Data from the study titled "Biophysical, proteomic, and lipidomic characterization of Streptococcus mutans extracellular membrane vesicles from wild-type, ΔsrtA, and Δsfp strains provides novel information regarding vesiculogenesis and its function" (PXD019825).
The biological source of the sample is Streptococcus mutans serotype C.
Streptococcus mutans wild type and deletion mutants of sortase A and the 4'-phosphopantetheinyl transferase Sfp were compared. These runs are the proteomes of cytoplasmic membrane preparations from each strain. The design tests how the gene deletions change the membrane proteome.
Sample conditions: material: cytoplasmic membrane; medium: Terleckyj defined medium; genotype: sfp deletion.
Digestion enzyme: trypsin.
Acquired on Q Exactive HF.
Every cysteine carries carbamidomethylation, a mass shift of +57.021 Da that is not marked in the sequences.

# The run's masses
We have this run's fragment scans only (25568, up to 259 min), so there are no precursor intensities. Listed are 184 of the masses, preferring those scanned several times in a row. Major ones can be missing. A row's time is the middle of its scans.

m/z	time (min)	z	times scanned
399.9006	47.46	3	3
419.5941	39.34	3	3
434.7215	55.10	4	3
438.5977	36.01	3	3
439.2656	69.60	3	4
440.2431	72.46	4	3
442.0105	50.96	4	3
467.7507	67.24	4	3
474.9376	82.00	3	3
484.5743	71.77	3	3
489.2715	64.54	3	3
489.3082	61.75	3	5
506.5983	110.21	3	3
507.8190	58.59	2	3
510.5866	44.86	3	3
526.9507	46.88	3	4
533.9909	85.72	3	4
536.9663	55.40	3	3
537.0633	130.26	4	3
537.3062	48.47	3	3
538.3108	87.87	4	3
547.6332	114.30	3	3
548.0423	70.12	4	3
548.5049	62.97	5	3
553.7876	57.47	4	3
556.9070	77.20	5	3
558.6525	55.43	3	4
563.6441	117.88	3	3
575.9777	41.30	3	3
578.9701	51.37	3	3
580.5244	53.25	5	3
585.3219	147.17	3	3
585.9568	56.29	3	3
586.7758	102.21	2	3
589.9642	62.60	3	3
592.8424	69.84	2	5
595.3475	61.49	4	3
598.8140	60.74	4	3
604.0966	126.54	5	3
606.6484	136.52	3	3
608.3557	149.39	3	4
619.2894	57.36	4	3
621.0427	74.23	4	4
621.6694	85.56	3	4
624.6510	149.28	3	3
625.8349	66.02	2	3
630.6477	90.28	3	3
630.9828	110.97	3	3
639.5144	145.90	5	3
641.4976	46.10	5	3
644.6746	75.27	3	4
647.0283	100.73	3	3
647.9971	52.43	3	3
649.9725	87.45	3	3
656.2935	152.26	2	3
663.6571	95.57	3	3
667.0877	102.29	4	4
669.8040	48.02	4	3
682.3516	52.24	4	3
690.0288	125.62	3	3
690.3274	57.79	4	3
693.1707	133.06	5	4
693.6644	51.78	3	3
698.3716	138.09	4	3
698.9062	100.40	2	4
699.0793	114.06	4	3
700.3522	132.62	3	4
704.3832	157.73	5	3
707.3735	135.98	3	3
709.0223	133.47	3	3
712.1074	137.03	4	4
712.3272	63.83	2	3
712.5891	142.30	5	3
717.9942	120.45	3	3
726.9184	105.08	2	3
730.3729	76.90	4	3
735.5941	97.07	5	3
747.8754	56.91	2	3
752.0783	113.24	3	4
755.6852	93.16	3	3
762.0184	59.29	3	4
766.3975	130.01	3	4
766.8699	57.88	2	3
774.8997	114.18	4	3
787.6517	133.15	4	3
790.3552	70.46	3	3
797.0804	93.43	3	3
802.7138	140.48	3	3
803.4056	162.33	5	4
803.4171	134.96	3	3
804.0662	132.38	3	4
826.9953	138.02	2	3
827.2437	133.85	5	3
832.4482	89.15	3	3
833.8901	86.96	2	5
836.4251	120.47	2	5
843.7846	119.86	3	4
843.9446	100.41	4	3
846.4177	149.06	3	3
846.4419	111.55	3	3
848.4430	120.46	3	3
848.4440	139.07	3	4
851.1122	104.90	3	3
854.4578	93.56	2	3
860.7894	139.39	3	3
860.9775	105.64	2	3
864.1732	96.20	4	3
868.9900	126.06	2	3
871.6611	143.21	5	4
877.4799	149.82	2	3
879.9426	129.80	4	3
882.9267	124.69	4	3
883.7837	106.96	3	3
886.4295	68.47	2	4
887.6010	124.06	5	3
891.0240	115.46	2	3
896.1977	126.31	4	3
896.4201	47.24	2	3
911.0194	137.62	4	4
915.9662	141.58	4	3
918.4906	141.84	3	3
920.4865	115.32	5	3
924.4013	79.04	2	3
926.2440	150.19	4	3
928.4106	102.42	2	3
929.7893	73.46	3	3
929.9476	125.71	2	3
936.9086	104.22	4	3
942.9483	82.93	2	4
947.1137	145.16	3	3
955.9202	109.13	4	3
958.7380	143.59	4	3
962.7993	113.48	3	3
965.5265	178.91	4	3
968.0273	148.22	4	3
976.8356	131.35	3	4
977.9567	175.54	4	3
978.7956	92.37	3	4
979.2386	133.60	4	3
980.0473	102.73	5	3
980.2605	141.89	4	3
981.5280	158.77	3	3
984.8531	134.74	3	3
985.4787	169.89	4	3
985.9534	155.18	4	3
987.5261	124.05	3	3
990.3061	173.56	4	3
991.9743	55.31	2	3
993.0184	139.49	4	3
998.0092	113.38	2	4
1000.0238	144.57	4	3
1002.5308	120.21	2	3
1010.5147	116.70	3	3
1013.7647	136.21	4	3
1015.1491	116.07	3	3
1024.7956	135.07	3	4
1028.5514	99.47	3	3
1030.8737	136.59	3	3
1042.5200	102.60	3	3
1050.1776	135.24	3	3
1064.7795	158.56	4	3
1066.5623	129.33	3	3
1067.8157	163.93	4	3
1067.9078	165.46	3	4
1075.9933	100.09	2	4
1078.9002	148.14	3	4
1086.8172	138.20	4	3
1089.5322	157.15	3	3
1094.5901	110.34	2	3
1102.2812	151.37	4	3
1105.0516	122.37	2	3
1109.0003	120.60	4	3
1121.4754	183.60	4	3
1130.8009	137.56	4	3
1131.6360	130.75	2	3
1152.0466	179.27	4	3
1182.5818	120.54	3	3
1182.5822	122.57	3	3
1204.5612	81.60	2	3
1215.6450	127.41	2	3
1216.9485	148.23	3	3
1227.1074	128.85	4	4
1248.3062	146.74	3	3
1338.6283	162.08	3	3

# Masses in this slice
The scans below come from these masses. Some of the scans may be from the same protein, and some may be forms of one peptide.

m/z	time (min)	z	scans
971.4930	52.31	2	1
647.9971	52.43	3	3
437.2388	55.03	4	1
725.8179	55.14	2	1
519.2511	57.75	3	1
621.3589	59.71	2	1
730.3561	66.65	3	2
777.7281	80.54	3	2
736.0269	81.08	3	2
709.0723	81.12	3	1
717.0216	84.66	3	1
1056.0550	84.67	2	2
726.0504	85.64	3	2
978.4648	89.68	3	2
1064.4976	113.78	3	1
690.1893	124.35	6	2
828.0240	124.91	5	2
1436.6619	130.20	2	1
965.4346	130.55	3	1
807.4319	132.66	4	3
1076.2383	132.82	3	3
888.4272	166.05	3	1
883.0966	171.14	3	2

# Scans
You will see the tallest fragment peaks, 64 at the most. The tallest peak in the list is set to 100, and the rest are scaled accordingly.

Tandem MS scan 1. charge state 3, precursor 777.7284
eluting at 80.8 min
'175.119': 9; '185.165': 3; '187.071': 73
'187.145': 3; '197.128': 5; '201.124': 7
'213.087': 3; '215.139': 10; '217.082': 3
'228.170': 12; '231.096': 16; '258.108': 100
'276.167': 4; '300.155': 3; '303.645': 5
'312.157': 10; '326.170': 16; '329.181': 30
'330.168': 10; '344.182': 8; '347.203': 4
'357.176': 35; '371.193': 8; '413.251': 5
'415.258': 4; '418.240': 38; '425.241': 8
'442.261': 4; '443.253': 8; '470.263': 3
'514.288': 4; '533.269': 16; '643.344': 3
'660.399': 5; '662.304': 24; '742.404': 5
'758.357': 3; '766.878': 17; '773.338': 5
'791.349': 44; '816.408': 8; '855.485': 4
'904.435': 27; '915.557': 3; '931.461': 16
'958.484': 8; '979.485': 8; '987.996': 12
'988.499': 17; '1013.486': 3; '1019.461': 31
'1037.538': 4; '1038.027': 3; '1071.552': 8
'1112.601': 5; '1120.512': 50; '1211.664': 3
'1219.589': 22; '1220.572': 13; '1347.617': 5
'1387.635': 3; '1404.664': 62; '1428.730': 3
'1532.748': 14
Rank 1: GEAVITEVKGQVTDIEEDAATR, almost certain
Protein: DNA-directed RNA polymerase subunit beta' (rpoC, Q8DS47)
Fragment ions: 175.119 is y1, 187.071 is b2, 187.145 is IT-CO internal, 197.128 is IT-H2O internal, 201.124 is VT internal, 213.087 is TE-H2O internal, 215.139 is IT internal, 217.082 is TD internal, 228.170 is VK internal, 231.096 is TE internal, 258.108 is b3, 276.167 is y2, 300.155 is EAV internal, 312.157 is TEV-H2O internal, 326.170 is ITE-H2O internal, 329.181 is a4, 330.168 is TEV internal, 344.182 is ITE internal, 347.203 is y3, 357.176 is b4, 413.251 is VKGQ internal, 418.240 is y4, 443.253 is VITE internal, 470.263 is b5, 533.269 is y5, 662.304 is y6, 758.357 is y14-NH3++, 766.878 is y14++, 773.338 is y7-H2O, 791.349 is y7, 816.408 is y15++, 904.435 is y8, 931.461 is y17++, 979.485 is y18-NH3++, 987.996 is y18++, 988.499 is y18++ isotope, 1019.461 is y9, 1037.538 is y19++, 1112.601 is b11, 1120.512 is y10, 1211.664 is b12, 1219.589 is y11, 1347.617 is y12, 1387.635 is y13-NH3, 1404.664 is y13, 1532.748 is y14

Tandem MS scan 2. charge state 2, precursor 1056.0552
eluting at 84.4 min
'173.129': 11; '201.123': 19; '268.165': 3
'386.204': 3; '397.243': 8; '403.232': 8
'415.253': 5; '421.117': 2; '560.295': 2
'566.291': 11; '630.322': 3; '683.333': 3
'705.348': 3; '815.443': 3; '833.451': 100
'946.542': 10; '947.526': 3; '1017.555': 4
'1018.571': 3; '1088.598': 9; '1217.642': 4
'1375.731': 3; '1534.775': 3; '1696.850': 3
Rank 1: TVLTYGTGTEAAIPGLYQAGK, almost certain
Protein: Penicillin-binding protein PBP1A (pbp1a, A0AAX1K0V0)
Fragment ions: 173.129 is a2, 201.123 is b2, 268.165 is IPG internal, 386.204 is y4-NH3, 397.243 is b4-H2O, 403.232 is y4, 415.253 is b4, 566.291 is y5, 630.322 is PGLYQA internal, 833.451 is y8, 946.542 is y9, 1017.555 is y10, 1088.598 is y11, 1217.642 is y12, 1375.731 is b14, 1696.850 is y17

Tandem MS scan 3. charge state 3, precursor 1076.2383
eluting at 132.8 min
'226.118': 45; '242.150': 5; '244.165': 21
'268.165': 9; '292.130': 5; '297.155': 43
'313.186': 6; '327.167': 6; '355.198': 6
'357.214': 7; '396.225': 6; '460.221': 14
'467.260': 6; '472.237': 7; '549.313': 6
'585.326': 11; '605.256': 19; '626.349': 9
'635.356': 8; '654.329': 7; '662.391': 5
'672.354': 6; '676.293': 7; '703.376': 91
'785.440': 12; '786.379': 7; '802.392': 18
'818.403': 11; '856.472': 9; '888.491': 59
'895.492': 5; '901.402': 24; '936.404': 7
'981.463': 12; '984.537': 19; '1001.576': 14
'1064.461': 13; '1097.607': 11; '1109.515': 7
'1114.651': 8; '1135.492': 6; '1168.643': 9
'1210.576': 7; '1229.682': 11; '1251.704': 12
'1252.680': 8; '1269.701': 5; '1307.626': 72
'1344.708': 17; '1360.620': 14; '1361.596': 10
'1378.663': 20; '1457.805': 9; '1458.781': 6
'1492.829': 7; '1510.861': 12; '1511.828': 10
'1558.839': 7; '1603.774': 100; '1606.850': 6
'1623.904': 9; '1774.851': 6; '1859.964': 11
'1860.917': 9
Rank 1: DLKDLSIAQLATLAGIPQAPTQYDPYAQPK, almost certain
Protein: Penicillin-binding protein PBP1A (pbp1a, A0AAX1K0V0)
Fragment ions: 226.118 is PQ internal, 242.150 is QL internal, 244.165 is y2, 268.165 is GIP internal, 292.130 is QY internal, 297.155 is PQA internal, 313.186 is IAQ internal, 327.167 is PTQ internal, 355.198 is y3-NH3, 357.214 is b3, 396.225 is GIPQ internal, 460.221 is PYAQ internal, 472.237 is b4, 549.313 is b10++, 585.326 is b5, 605.256 is PTQYD internal, 626.349 is b12-H2O++, 635.356 is b12++, 672.354 is b6, 703.376 is y6, 785.440 is b7, 802.392 is y14++, 818.403 is y7, 856.472 is b8, 981.463 is y8, 984.537 is b9, 1097.607 is b10, 1109.515 is y9, 1168.643 is b11, 1210.576 is y10, 1251.704 is b12-H2O, 1252.680 is b12-NH3, 1269.701 is b12, 1307.626 is y11, 1378.663 is y12, 1492.829 is b15-H2O, 1510.861 is b15, 1603.774 is y14, 1623.904 is b16

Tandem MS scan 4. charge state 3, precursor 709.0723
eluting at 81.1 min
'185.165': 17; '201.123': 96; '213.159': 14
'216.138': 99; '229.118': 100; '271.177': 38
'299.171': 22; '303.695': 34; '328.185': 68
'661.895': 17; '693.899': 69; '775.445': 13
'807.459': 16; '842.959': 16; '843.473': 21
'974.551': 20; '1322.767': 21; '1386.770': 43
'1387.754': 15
Rank 1: DIVIAGGIPATSRPVLM(+15.99)GITK, highly likely
Protein: DNA-directed RNA polymerase subunit beta' (rpoC, Q8DS47)
Fragment ions: 185.165 is IV-CO internal, 201.123 is a2, 213.159 is IV internal, 229.118 is b2, 299.171 is IAGG internal, 328.185 is b3, 661.895 is y13-CH4SO++, 693.899 is y13++, 807.459 is y16++, 842.959 is y17++, 1322.767 is y13-CH4SO, 1386.770 is y13

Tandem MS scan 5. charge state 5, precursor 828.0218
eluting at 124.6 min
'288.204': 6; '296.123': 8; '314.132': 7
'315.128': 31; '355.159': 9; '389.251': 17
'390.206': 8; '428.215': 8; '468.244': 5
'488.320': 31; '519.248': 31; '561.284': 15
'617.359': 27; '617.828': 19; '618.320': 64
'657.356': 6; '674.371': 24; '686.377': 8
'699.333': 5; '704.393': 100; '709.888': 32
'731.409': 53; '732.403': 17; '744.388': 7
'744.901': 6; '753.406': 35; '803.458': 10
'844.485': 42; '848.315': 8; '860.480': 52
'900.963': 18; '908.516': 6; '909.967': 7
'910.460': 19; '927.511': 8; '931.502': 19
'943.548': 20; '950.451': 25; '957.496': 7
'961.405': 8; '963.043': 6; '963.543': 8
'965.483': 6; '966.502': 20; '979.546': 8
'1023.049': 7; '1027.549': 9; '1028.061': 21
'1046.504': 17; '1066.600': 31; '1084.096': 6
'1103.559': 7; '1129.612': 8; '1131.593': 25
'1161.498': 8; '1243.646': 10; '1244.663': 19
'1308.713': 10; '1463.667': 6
Rank 1: KSVRHPETGEIIASPDTLITEDMAHYIAEAGVSEVTIR, highly likely
Protein: DNA-directed RNA polymerase subunit beta' (rpoC, Q8DS47)
Fragment ions: 288.204 is y2, 296.123 is PDT-H2O internal, 314.132 is PDT internal, 389.251 is y3, 488.320 is y4, 561.284 is b10++, 617.359 is y5, 617.828 is b11++, 674.371 is b12++, 686.377 is y6-H2O, 704.393 is y6, 709.888 is b13++, 744.388 is b14-H2O++, 744.901 is b14-NH3++, 753.406 is b14++, 803.458 is y7, 860.480 is y8, 900.963 is b17-H2O++, 909.967 is b17++, 910.460 is b25+++, 957.496 is b18-H2O++, 966.502 is b18++, 1023.049 is b19++, 1046.504 is y19++, 1103.559 is b10-H2O, 1131.593 is y11, 1244.663 is y12

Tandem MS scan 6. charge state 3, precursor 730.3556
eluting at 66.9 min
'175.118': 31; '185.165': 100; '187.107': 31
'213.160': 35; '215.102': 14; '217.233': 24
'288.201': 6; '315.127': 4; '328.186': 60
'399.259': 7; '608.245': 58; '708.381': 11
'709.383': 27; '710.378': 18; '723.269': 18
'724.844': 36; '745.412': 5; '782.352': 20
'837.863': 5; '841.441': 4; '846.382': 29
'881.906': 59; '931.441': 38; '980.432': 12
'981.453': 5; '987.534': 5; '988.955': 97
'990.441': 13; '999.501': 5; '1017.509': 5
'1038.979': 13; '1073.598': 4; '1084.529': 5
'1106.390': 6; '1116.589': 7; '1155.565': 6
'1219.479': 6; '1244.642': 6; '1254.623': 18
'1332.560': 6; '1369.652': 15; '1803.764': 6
Rank 1: LVDVAQDVIIREDDCGTDR, almost certain
Protein: DNA-directed RNA polymerase subunit beta' (rpoC, Q8DS47)
Fragment ions: 175.118 is y1, 185.165 is a2, 187.107 is VD-CO internal, 213.160 is b2, 215.102 is VD internal, 315.127 is AQD internal, 328.186 is b3, 608.245 is y5, 723.269 is y6, 724.844 is y12++, 782.352 is y13++, 837.863 is y14-NH3++, 846.382 is y14++, 881.906 is y15++, 931.441 is y16++, 980.432 is y17-NH3++, 988.955 is y17++

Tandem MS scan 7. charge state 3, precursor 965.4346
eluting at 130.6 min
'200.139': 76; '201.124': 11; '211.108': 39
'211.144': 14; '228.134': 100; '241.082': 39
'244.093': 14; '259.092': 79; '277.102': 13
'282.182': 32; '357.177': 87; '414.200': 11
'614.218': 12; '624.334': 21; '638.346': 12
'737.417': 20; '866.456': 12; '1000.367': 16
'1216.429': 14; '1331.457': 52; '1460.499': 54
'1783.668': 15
Rank 1: NLEPLAVNEIEVIEDSEEQEDTVEE + a sodium ion in place of a proton (+21.982 Da) (site open), about even
Protein: DNA-directed RNA polymerase subunit beta' (rpoC, Q8DS47), if the peptide is right
Fragment ions: 200.139 is a2, 201.124 is TV internal, 211.108 is b2-NH3, 211.144 is PL internal, 228.134 is b2, 244.093 is NE internal, 259.092 is y2-H2O, 277.102 is y2, 282.182 is PLA internal, 357.177 is b3, 614.218 is y5, 624.334 is PLAVNE internal, 638.346 is b6, 737.417 is b7, 1000.367 is y8, 1216.429 is y10, 1331.457 is y11, 1460.499 is y12, 1783.668 is y15-H2O

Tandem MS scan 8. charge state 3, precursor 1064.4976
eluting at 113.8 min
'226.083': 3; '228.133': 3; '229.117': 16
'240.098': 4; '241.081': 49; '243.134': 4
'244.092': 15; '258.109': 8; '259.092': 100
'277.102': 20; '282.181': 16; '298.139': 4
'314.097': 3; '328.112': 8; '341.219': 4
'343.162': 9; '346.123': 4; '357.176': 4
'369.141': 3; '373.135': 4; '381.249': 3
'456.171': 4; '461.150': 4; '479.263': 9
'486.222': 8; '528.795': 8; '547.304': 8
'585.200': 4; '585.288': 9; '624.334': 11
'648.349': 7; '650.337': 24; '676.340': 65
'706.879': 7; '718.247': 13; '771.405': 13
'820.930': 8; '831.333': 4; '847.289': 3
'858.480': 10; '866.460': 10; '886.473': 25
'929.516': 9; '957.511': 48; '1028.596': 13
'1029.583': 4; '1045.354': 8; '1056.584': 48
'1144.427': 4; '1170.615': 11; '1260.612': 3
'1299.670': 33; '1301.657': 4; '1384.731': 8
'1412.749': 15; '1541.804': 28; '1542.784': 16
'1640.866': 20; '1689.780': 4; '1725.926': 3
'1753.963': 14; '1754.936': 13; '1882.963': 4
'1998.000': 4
Rank 1: YRNLEPLAVNEIEVIEDSEEQEDTVEE, almost certain
Protein: DNA-directed RNA polymerase subunit beta' (rpoC, Q8DS47)
Fragment ions: 226.083 is NE-H2O internal, 228.133 is NL internal, 229.117 is EV internal, 240.098 is EQ-H2O internal, 243.134 is LE internal, 244.092 is NE internal, 258.109 is EQ internal, 259.092 is y2-H2O, 277.102 is y2, 282.181 is PLA internal, 328.112 is SEE-H2O internal, 343.162 is VNE internal, 346.123 is SEE internal, 357.176 is NLE internal, 373.135 is QED internal, 381.249 is PLAV internal, 461.150 is EDSE internal, 479.263 is b8++, 486.222 is NEIE internal, 528.795 is b9++, 547.304 is b4, 624.334 is PLAVNE internal, 648.349 is a5, 650.337 is b11++, 676.340 is b5, 706.879 is b12++, 771.405 is b13++, 820.930 is b14++, 831.333 is y7-H2O, 858.480 is a7, 886.473 is b7, 929.516 is a8, 957.511 is b8, 1056.584 is b9, 1170.615 is b10, 1299.670 is b11, 1412.749 is b12, 1541.804 is b13, 1640.866 is b14, 1753.963 is b15, 1882.963 is b16, 1998.000 is b17

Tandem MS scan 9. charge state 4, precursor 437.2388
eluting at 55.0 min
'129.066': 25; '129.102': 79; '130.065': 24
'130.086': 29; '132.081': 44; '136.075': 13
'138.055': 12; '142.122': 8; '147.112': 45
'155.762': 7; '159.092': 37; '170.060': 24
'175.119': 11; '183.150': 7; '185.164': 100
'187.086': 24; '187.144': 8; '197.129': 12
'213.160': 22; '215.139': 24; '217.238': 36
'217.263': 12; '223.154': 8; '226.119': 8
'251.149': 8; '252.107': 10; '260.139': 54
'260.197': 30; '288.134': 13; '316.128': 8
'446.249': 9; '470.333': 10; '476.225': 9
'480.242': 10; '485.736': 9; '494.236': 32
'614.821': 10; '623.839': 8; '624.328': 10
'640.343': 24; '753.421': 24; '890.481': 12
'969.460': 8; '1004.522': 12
Rank 1: no reliable match

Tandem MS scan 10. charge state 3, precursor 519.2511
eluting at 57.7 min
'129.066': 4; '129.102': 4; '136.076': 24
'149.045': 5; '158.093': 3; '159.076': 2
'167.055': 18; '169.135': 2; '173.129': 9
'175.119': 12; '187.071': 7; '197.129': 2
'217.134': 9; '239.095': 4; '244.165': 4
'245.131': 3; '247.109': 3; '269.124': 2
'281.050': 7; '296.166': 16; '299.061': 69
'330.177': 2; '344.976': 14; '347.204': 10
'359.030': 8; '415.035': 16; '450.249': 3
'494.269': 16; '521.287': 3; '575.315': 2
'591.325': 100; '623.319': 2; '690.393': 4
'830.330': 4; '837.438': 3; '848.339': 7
Rank 1: GATGEGEYTVPFTAR, highly likely
Protein: DNA-directed RNA polymerase subunit beta' (rpoC, Q8DS47)
Fragment ions: 129.066 is b2, 136.076 is Imm-Y, 158.093 is y1-NH3, 159.076 is TG internal, 169.135 is VP-CO internal, 175.119 is y1, 187.071 is GE internal, 197.129 is VP internal, 217.134 is PF-CO internal, 245.131 is PF internal, 269.124 is b4-H2O, 296.166 is y5++, 330.177 is y3-NH3, 347.204 is y3, 494.269 is y4, 591.325 is y5, 690.393 is y6, 848.339 is b9-H2O

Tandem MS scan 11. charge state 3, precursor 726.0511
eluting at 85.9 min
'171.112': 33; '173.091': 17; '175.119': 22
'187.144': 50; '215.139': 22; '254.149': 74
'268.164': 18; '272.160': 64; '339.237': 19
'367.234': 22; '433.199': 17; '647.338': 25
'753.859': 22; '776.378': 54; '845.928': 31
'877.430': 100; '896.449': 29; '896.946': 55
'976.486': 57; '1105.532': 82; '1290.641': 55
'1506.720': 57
Rank 1: GLTITAITDGKEVTETLEER, almost certain
Protein: DNA-directed RNA polymerase subunit beta' (rpoC, Q8DS47)
Fragment ions: 171.112 is b2, 173.091 is TA internal, 175.119 is y1, 187.144 is LT-CO internal, 215.139 is LT internal, 254.149 is b3-H2O, 272.160 is b3, 367.234 is b4-H2O, 433.199 is y3, 647.338 is y5, 753.859 is y13++, 776.378 is y6, 845.928 is y15++, 877.430 is y7, 896.449 is y16++, 896.946 is y16++ isotope, 976.486 is y8, 1105.532 is y9, 1290.641 is y11, 1506.720 is y13

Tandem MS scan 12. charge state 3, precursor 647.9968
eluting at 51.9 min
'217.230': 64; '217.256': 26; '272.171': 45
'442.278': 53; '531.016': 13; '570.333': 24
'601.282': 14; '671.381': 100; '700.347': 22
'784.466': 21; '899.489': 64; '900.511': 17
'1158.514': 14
Rank 1: TFHTGGVASNADITQGLPR, highly likely
Protein: DNA-directed RNA polymerase subunit beta' (rpoC, Q8DS47)
Fragment ions: 272.171 is y2, 442.278 is y4, 570.333 is y5, 671.381 is y6, 700.347 is b7, 784.466 is y7, 899.489 is y8, 1158.514 is b12

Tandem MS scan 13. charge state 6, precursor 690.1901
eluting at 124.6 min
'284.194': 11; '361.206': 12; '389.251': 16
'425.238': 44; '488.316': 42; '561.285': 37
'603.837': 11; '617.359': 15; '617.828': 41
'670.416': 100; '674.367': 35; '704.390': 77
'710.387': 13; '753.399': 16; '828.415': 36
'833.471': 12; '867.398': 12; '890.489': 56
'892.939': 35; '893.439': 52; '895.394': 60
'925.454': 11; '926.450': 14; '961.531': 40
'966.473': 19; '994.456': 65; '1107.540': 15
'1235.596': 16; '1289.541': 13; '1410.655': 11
The same neutral mass as scan 5, at another charge and at about the same time. Recurring here: scan 5's b10++, b11++, b12++, b14++, y3, y4, y5 and y6.
Rank 1: KSVRHPETGEIIASPDTLITEDMAHYIAEAGVSEVTIR, about even
Protein: DNA-directed RNA polymerase subunit beta' (rpoC, Q8DS47), if the peptide is right
Fragment ions: 389.251 is y3, 488.316 is y4, 561.285 is b10++, 617.359 is y5, 617.828 is b11++, 674.367 is b12++, 704.390 is y6, 753.399 is b14++

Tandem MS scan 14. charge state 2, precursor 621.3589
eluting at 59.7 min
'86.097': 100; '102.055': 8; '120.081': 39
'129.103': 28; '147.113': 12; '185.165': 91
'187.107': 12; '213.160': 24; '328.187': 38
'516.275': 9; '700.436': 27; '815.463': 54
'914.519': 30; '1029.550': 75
Rank 1: LVDVAQ(+0.98)DVIIR, more likely than not
Protein: DNA-directed RNA polymerase subunit beta' (rpoC, Q8DS47), if the peptide is right
Fragment ions: 86.097 is Imm-L/I, 185.165 is a2, 213.160 is b2, 328.187 is b3, 815.463 is y7, 1029.550 is y9

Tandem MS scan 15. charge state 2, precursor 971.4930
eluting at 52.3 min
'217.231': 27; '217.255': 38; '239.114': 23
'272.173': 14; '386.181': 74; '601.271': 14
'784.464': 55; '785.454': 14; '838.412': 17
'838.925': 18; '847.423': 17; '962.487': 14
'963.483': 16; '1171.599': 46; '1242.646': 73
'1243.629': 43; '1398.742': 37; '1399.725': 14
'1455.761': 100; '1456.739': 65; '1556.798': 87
Rank 1: TFHTGGVASNADITQGLPR, almost certain
Protein: DNA-directed RNA polymerase subunit beta' (rpoC, Q8DS47)
Fragment ions: 239.114 is HT internal, 272.173 is y2, 386.181 is b3, 601.271 is b6, 784.464 is y7, 838.925 is y17-NH3++, 847.423 is y17++, 962.487 is precursor-H2O++, 1171.599 is y11, 1242.646 is y12, 1398.742 is y14, 1455.761 is y15, 1556.798 is y16

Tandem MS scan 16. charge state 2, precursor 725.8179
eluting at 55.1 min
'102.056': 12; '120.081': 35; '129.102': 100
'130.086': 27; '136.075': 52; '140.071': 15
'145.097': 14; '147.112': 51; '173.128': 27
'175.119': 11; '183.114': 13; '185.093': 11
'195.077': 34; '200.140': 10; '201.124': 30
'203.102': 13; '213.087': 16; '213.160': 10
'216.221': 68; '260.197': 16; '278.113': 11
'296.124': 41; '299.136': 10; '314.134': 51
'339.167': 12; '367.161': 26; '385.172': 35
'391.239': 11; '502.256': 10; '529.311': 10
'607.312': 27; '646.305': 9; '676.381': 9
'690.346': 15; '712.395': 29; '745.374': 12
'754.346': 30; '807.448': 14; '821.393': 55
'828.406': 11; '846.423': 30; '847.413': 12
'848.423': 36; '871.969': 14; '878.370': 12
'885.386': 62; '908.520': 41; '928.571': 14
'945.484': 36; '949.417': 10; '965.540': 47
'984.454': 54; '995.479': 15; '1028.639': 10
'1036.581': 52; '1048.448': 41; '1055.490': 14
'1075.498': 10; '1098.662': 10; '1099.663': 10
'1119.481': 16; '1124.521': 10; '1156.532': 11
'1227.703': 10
Rank 1: ETTAYMM(+15.99)TDMLK, highly likely
Protein: Penicillin-binding protein PBP1A (pbp1a, A0AAX1K0V0)
Fragment ions: 102.056 is a1, 129.102 is y1-H2O, 130.086 is y1-NH3, 136.075 is Imm-Y, 147.112 is y1, 203.102 is a2, 213.087 is b2-H2O, 260.197 is y2, 314.134 is b3-H2O, 385.172 is b4-H2O, 391.239 is y3, 607.312 is y5, 690.346 is y6-CH4SO, 754.346 is y6, 821.393 is y7-CH4SO, 885.386 is y7, 984.454 is y8-CH4SO, 1048.448 is y8, 1055.490 is y9-CH4SO, 1119.481 is y9, 1156.532 is y10-CH4SO

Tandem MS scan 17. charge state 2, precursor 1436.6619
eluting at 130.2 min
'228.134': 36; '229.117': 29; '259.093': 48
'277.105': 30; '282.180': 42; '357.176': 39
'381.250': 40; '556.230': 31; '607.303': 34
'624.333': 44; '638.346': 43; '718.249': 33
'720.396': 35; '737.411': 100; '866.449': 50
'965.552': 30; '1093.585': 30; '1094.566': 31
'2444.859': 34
Against scan 8, this peptide measures about 319.16 Da lighter. Shared peaks include scan 8's y2. Moved by the same mass: that scan's b5 to 357.176 (b3 here), b8 to 638.346 (b6 here), b9 to 737.411 (b7 here), b12 to 1093.585 (b10 here).
Rank 1: NLEPLAVNEIEVIEDSEEQEDTVEE, highly likely
Protein: DNA-directed RNA polymerase subunit beta' (rpoC, Q8DS47)
Fragment ions: 228.134 is b2, 229.117 is EV internal, 259.093 is y2-H2O, 277.105 is y2, 282.180 is PLA internal, 357.176 is b3, 381.250 is PLAV internal, 624.333 is PLAVNE internal, 638.346 is b6, 720.396 is b7-NH3, 737.411 is b7, 1093.585 is b10

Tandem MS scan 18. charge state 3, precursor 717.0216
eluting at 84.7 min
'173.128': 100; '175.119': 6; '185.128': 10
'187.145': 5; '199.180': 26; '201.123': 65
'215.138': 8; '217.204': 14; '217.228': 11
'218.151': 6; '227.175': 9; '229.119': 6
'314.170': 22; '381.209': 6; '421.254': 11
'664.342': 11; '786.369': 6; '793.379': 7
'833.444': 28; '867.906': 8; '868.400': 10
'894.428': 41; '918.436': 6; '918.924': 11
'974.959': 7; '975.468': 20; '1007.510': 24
Rank 1: TVLTYGTGTEAAIPGLYQAGK and a calcium ion in place of two protons (+37.947 Da), position not fixed by the fragments, about even
Protein: Penicillin-binding protein PBP1A (pbp1a, A0AAX1K0V0), if the peptide is right
Fragment ions: 173.128 is a2, 185.128 is AI internal, 187.145 is LT-CO internal, 201.123 is b2, 215.138 is LT internal, 786.369 is y16++, 833.444 is y8, 867.906 is y17++, 868.400 is y17++ isotope, 918.436 is y18++, 974.959 is y19++

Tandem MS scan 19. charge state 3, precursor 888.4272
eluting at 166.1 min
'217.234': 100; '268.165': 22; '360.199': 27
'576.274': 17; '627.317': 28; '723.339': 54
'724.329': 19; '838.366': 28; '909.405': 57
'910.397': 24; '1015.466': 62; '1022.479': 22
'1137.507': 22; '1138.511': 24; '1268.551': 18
Rank 1: VM(+15.99)DPGDTGLLPGILMDIADFTDANR, highly likely
Protein: DNA-directed RNA polymerase subunit beta' (rpoC, Q8DS47)
Fragment ions: 268.165 is LPG internal, 360.199 is y3, 576.274 is y5, 627.317 is PGILMD internal, 723.339 is y6, 838.366 is y7, 909.405 is y8, 1015.466 is b10, 1022.479 is y9, 1137.507 is y10, 1138.511 is y10 isotope, 1268.551 is y11

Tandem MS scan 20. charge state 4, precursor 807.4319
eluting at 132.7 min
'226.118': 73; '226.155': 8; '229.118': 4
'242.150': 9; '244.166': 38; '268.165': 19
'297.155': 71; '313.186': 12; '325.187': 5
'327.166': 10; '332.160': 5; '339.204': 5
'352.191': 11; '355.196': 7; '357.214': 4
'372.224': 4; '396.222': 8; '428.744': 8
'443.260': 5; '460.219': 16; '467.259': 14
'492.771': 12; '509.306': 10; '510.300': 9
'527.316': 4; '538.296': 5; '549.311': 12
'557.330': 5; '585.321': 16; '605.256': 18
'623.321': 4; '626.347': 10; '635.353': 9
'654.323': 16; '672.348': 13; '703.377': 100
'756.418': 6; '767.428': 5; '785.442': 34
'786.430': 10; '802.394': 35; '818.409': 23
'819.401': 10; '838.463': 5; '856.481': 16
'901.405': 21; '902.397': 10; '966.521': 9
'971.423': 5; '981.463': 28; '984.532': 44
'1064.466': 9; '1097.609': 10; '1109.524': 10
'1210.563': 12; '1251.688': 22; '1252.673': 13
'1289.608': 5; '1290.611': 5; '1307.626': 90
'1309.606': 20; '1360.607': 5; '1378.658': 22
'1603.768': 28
Same neutral mass as scan 3, in a different charge state and at about the same time. The peaks in common include scan 3's y7, y8, y9, y10, y11, y12, y14 and y14++.
Rank 1: DLKDLSIAQLATLAGIPQAPTQYDPYAQPK, almost certain
Protein: Penicillin-binding protein PBP1A (pbp1a, A0AAX1K0V0)
Fragment ions: 226.118 is PQ internal, 226.155 is y2-H2O, 229.118 is b2, 242.150 is QL internal, 244.166 is y2, 268.165 is GIP internal, 297.155 is PQA internal, 313.186 is IAQ internal, 327.166 is PTQ internal, 332.160 is PYA internal, 339.204 is b3-H2O, 352.191 is y6++, 355.196 is y3-NH3, 357.214 is b3, 372.224 is y3, 396.222 is GIPQ internal, 428.744 is b8++, 443.260 is y4, 460.219 is PYAQ internal, 492.771 is b9++, 549.311 is b10++, 557.330 is a5, 585.321 is b5, 605.256 is PTQYD internal, 626.347 is b12-H2O++, 635.353 is b12++, 654.323 is y11++, 672.348 is b6, 703.377 is y6, 767.428 is b7-H2O, 785.442 is b7, 802.394 is y14++, 818.409 is y7, 838.463 is b8-H2O, 856.481 is b8, 966.521 is b9-H2O, 981.463 is y8, 984.532 is b9, 1097.609 is b10, 1109.524 is y9, 1210.563 is y10, 1251.688 is b12-H2O, 1252.673 is b12-NH3, 1289.608 is y11-H2O, 1290.611 is y11-NH3, 1307.626 is y11, 1378.658 is y12, 1603.768 is y14

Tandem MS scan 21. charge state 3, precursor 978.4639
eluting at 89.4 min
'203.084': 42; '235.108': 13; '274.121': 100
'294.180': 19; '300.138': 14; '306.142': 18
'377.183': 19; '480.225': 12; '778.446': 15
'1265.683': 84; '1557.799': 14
Rank 1: MAAAYAAFSNGGTYYEPQYVNKIEFK, about even
Protein: Penicillin-binding protein PBP1A (pbp1a, A0AAX1K0V0), if the peptide is right
Fragment ions: 203.084 is b2, 235.108 is AY internal, 274.121 is b3, 294.180 is y2, 306.142 is AAY internal, 377.183 is YVN internal, 778.446 is y6, 1265.683 is y10, 1557.799 is y12

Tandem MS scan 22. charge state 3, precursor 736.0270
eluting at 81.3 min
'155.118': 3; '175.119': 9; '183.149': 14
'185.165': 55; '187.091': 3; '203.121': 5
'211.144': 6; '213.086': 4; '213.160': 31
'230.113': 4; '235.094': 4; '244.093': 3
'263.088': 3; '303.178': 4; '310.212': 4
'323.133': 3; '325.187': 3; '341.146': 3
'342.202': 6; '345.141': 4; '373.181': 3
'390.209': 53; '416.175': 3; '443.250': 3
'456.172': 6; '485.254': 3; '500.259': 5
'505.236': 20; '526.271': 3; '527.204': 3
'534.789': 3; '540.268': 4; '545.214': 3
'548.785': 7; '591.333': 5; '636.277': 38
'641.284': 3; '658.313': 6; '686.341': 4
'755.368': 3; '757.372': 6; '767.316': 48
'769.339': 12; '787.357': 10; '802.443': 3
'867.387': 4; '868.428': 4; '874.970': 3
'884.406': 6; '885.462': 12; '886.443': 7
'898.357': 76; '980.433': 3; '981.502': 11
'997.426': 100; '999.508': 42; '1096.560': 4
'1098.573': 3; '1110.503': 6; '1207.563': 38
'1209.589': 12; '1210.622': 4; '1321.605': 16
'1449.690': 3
Rank 1: LVETQDAKNPIVMMMDSGAR, almost certain
Protein: DNA-directed RNA polymerase subunit beta' (rpoC, Q8DS47)
Fragment ions: 175.119 is y1, 183.149 is PI-CO internal, 185.165 is a2, 211.144 is PI internal, 213.160 is b2, 230.113 is TQ internal, 235.094 is MM-CO internal, 244.093 is QD internal, 263.088 is MM internal, 303.178 is y3, 310.212 is PIV internal, 325.187 is NPI internal, 342.202 is b3, 345.141 is TQD internal, 373.181 is y4-NH3, 390.209 is y4, 416.175 is TQDA internal, 443.250 is b4, 500.259 is b9++, 505.236 is y5, 540.268 is b10-NH3++, 548.785 is b10++, 636.277 is y6, 686.341 is b6, 757.372 is b7, 767.316 is y7, 885.462 is b8, 898.357 is y8, 981.502 is b9-H2O, 997.426 is y9, 999.508 is b9, 1096.560 is b10, 1110.503 is y10, 1207.563 is y11, 1321.605 is y12, 1449.690 is y13

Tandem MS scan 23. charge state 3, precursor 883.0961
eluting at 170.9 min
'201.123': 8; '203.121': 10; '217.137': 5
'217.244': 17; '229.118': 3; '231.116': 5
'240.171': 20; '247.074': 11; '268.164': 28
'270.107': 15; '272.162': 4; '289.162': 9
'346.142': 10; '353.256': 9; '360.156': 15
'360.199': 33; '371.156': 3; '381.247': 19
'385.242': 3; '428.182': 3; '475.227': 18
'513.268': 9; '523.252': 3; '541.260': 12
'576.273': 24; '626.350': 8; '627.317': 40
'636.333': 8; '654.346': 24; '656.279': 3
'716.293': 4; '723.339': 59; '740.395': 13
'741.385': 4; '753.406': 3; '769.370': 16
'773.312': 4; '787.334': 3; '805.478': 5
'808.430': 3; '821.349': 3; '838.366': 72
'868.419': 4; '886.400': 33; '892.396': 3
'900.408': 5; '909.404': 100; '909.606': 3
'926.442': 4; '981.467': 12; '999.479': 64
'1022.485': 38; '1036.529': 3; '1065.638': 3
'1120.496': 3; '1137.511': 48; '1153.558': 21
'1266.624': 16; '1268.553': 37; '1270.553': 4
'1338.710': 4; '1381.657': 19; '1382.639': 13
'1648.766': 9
Compared with scan 19, this peptide measures about 15.99 Da lighter. Shared peaks include scan 19's y3, y5, y6, y7, y8, y9, y10 and y11. Shifted by that mass: that scan's b10 to 999.479.
Rank 1: VMDPGDTGLLPGILMDIADFTDANR, almost certain
Protein: DNA-directed RNA polymerase subunit beta' (rpoC, Q8DS47)
Fragment ions: 201.123 is DI-CO internal, 203.121 is a2, 229.118 is DI internal, 231.116 is b2, 247.074 is MD internal, 268.164 is LPG internal, 270.107 is DPG internal, 272.162 is TGL internal, 289.162 is y2, 346.142 is b3, 360.156 is LMD internal, 360.199 is y3, 371.156 is PGDT internal, 381.247 is GLLP internal, 385.242 is TGLL internal, 475.227 is y4, 541.260 is PGDTGL internal, 576.273 is y5, 627.317 is PGILMD internal, 716.293 is b7, 723.339 is y6, 773.312 is b8, 821.349 is y7-NH3, 838.366 is y7, 886.400 is b9, 909.404 is y8, 981.467 is b10-H2O, 999.479 is b10, 1022.485 is y9, 1120.496 is y10-NH3, 1137.511 is y10, 1153.558 is b12, 1266.624 is b13, 1268.553 is y11, 1381.657 is y12

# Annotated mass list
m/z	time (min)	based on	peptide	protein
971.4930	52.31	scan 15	TFHTGGVASNADITQGLPR	rpoC
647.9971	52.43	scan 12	TFHTGGVASNADITQGLPR	rpoC
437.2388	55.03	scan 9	not assigned	-
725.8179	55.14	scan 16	ETTAYMM(+15.99)TDMLK	pbp1a
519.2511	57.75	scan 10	GATGEGEYTVPFTAR	rpoC
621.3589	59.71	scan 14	LVDVAQ(+0.98)DVIIR (uncertain)	rpoC, if the peptide is right
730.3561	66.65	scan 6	LVDVAQDVIIREDDCGTDR	rpoC
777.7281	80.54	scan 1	GEAVITEVKGQVTDIEEDAATR	rpoC
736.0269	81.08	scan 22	LVETQDAKNPIVMMMDSGAR	rpoC
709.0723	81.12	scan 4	DIVIAGGIPATSRPVLM(+15.99)GITK	rpoC
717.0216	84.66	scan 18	TVLTYGTGTEAAIPGLYQAGK with a calcium ion in place of two protons (+37.947 Da) (unlocalised) (only a guess)	pbp1a, if the peptide is right
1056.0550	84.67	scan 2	TVLTYGTGTEAAIPGLYQAGK	pbp1a
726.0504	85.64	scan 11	GLTITAITDGKEVTETLEER	rpoC
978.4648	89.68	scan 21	MAAAYAAFSNGGTYYEPQYVNKIEFK (uncertain)	pbp1a, if the peptide is right
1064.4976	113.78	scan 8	YRNLEPLAVNEIEVIEDSEEQEDTVEE	rpoC
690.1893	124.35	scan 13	KSVRHPETGEIIASPDTLITEDMAHYIAEAGVSEVTIR (uncertain)	rpoC, if the peptide is right
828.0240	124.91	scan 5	KSVRHPETGEIIASPDTLITEDMAHYIAEAGVSEVTIR	rpoC
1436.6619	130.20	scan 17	NLEPLAVNEIEVIEDSEEQEDTVEE	rpoC
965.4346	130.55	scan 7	NLEPLAVNEIEVIEDSEEQEDTVEE, carrying a sodium ion in place of a proton (+21.982 Da) at an undetermined site (only a guess)	rpoC, if the peptide is right
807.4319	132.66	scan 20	DLKDLSIAQLATLAGIPQAPTQYDPYAQPK	pbp1a
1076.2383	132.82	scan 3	DLKDLSIAQLATLAGIPQAPTQYDPYAQPK	pbp1a
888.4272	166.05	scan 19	VM(+15.99)DPGDTGLLPGILMDIADFTDANR	rpoC
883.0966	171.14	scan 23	VMDPGDTGLLPGILMDIADFTDANR	rpoC

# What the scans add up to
- Scans 1, 4, 5, 6, 8, 10, 11, 12, 15, 17, 19, 22 and 23: 11 peptides of DNA-directed RNA polymerase subunit beta' (rpoC, Q8DS47). These scans cover residues 717-736, 805-843, 851-888, 939-957, 969-990, 998-1012, 1083-1128 and 1183-1209 of its 1209 residues. Scans 7, 13 and 14 may belong here too.
- Scans 2, 3, 16 and 20: 3 peptides of Penicillin-binding protein PBP1A (pbp1a, A0AAX1K0V0). These scans cover residues 224-253 and 555-587 of its 743 residues. Scans 18 and 21 may belong here too.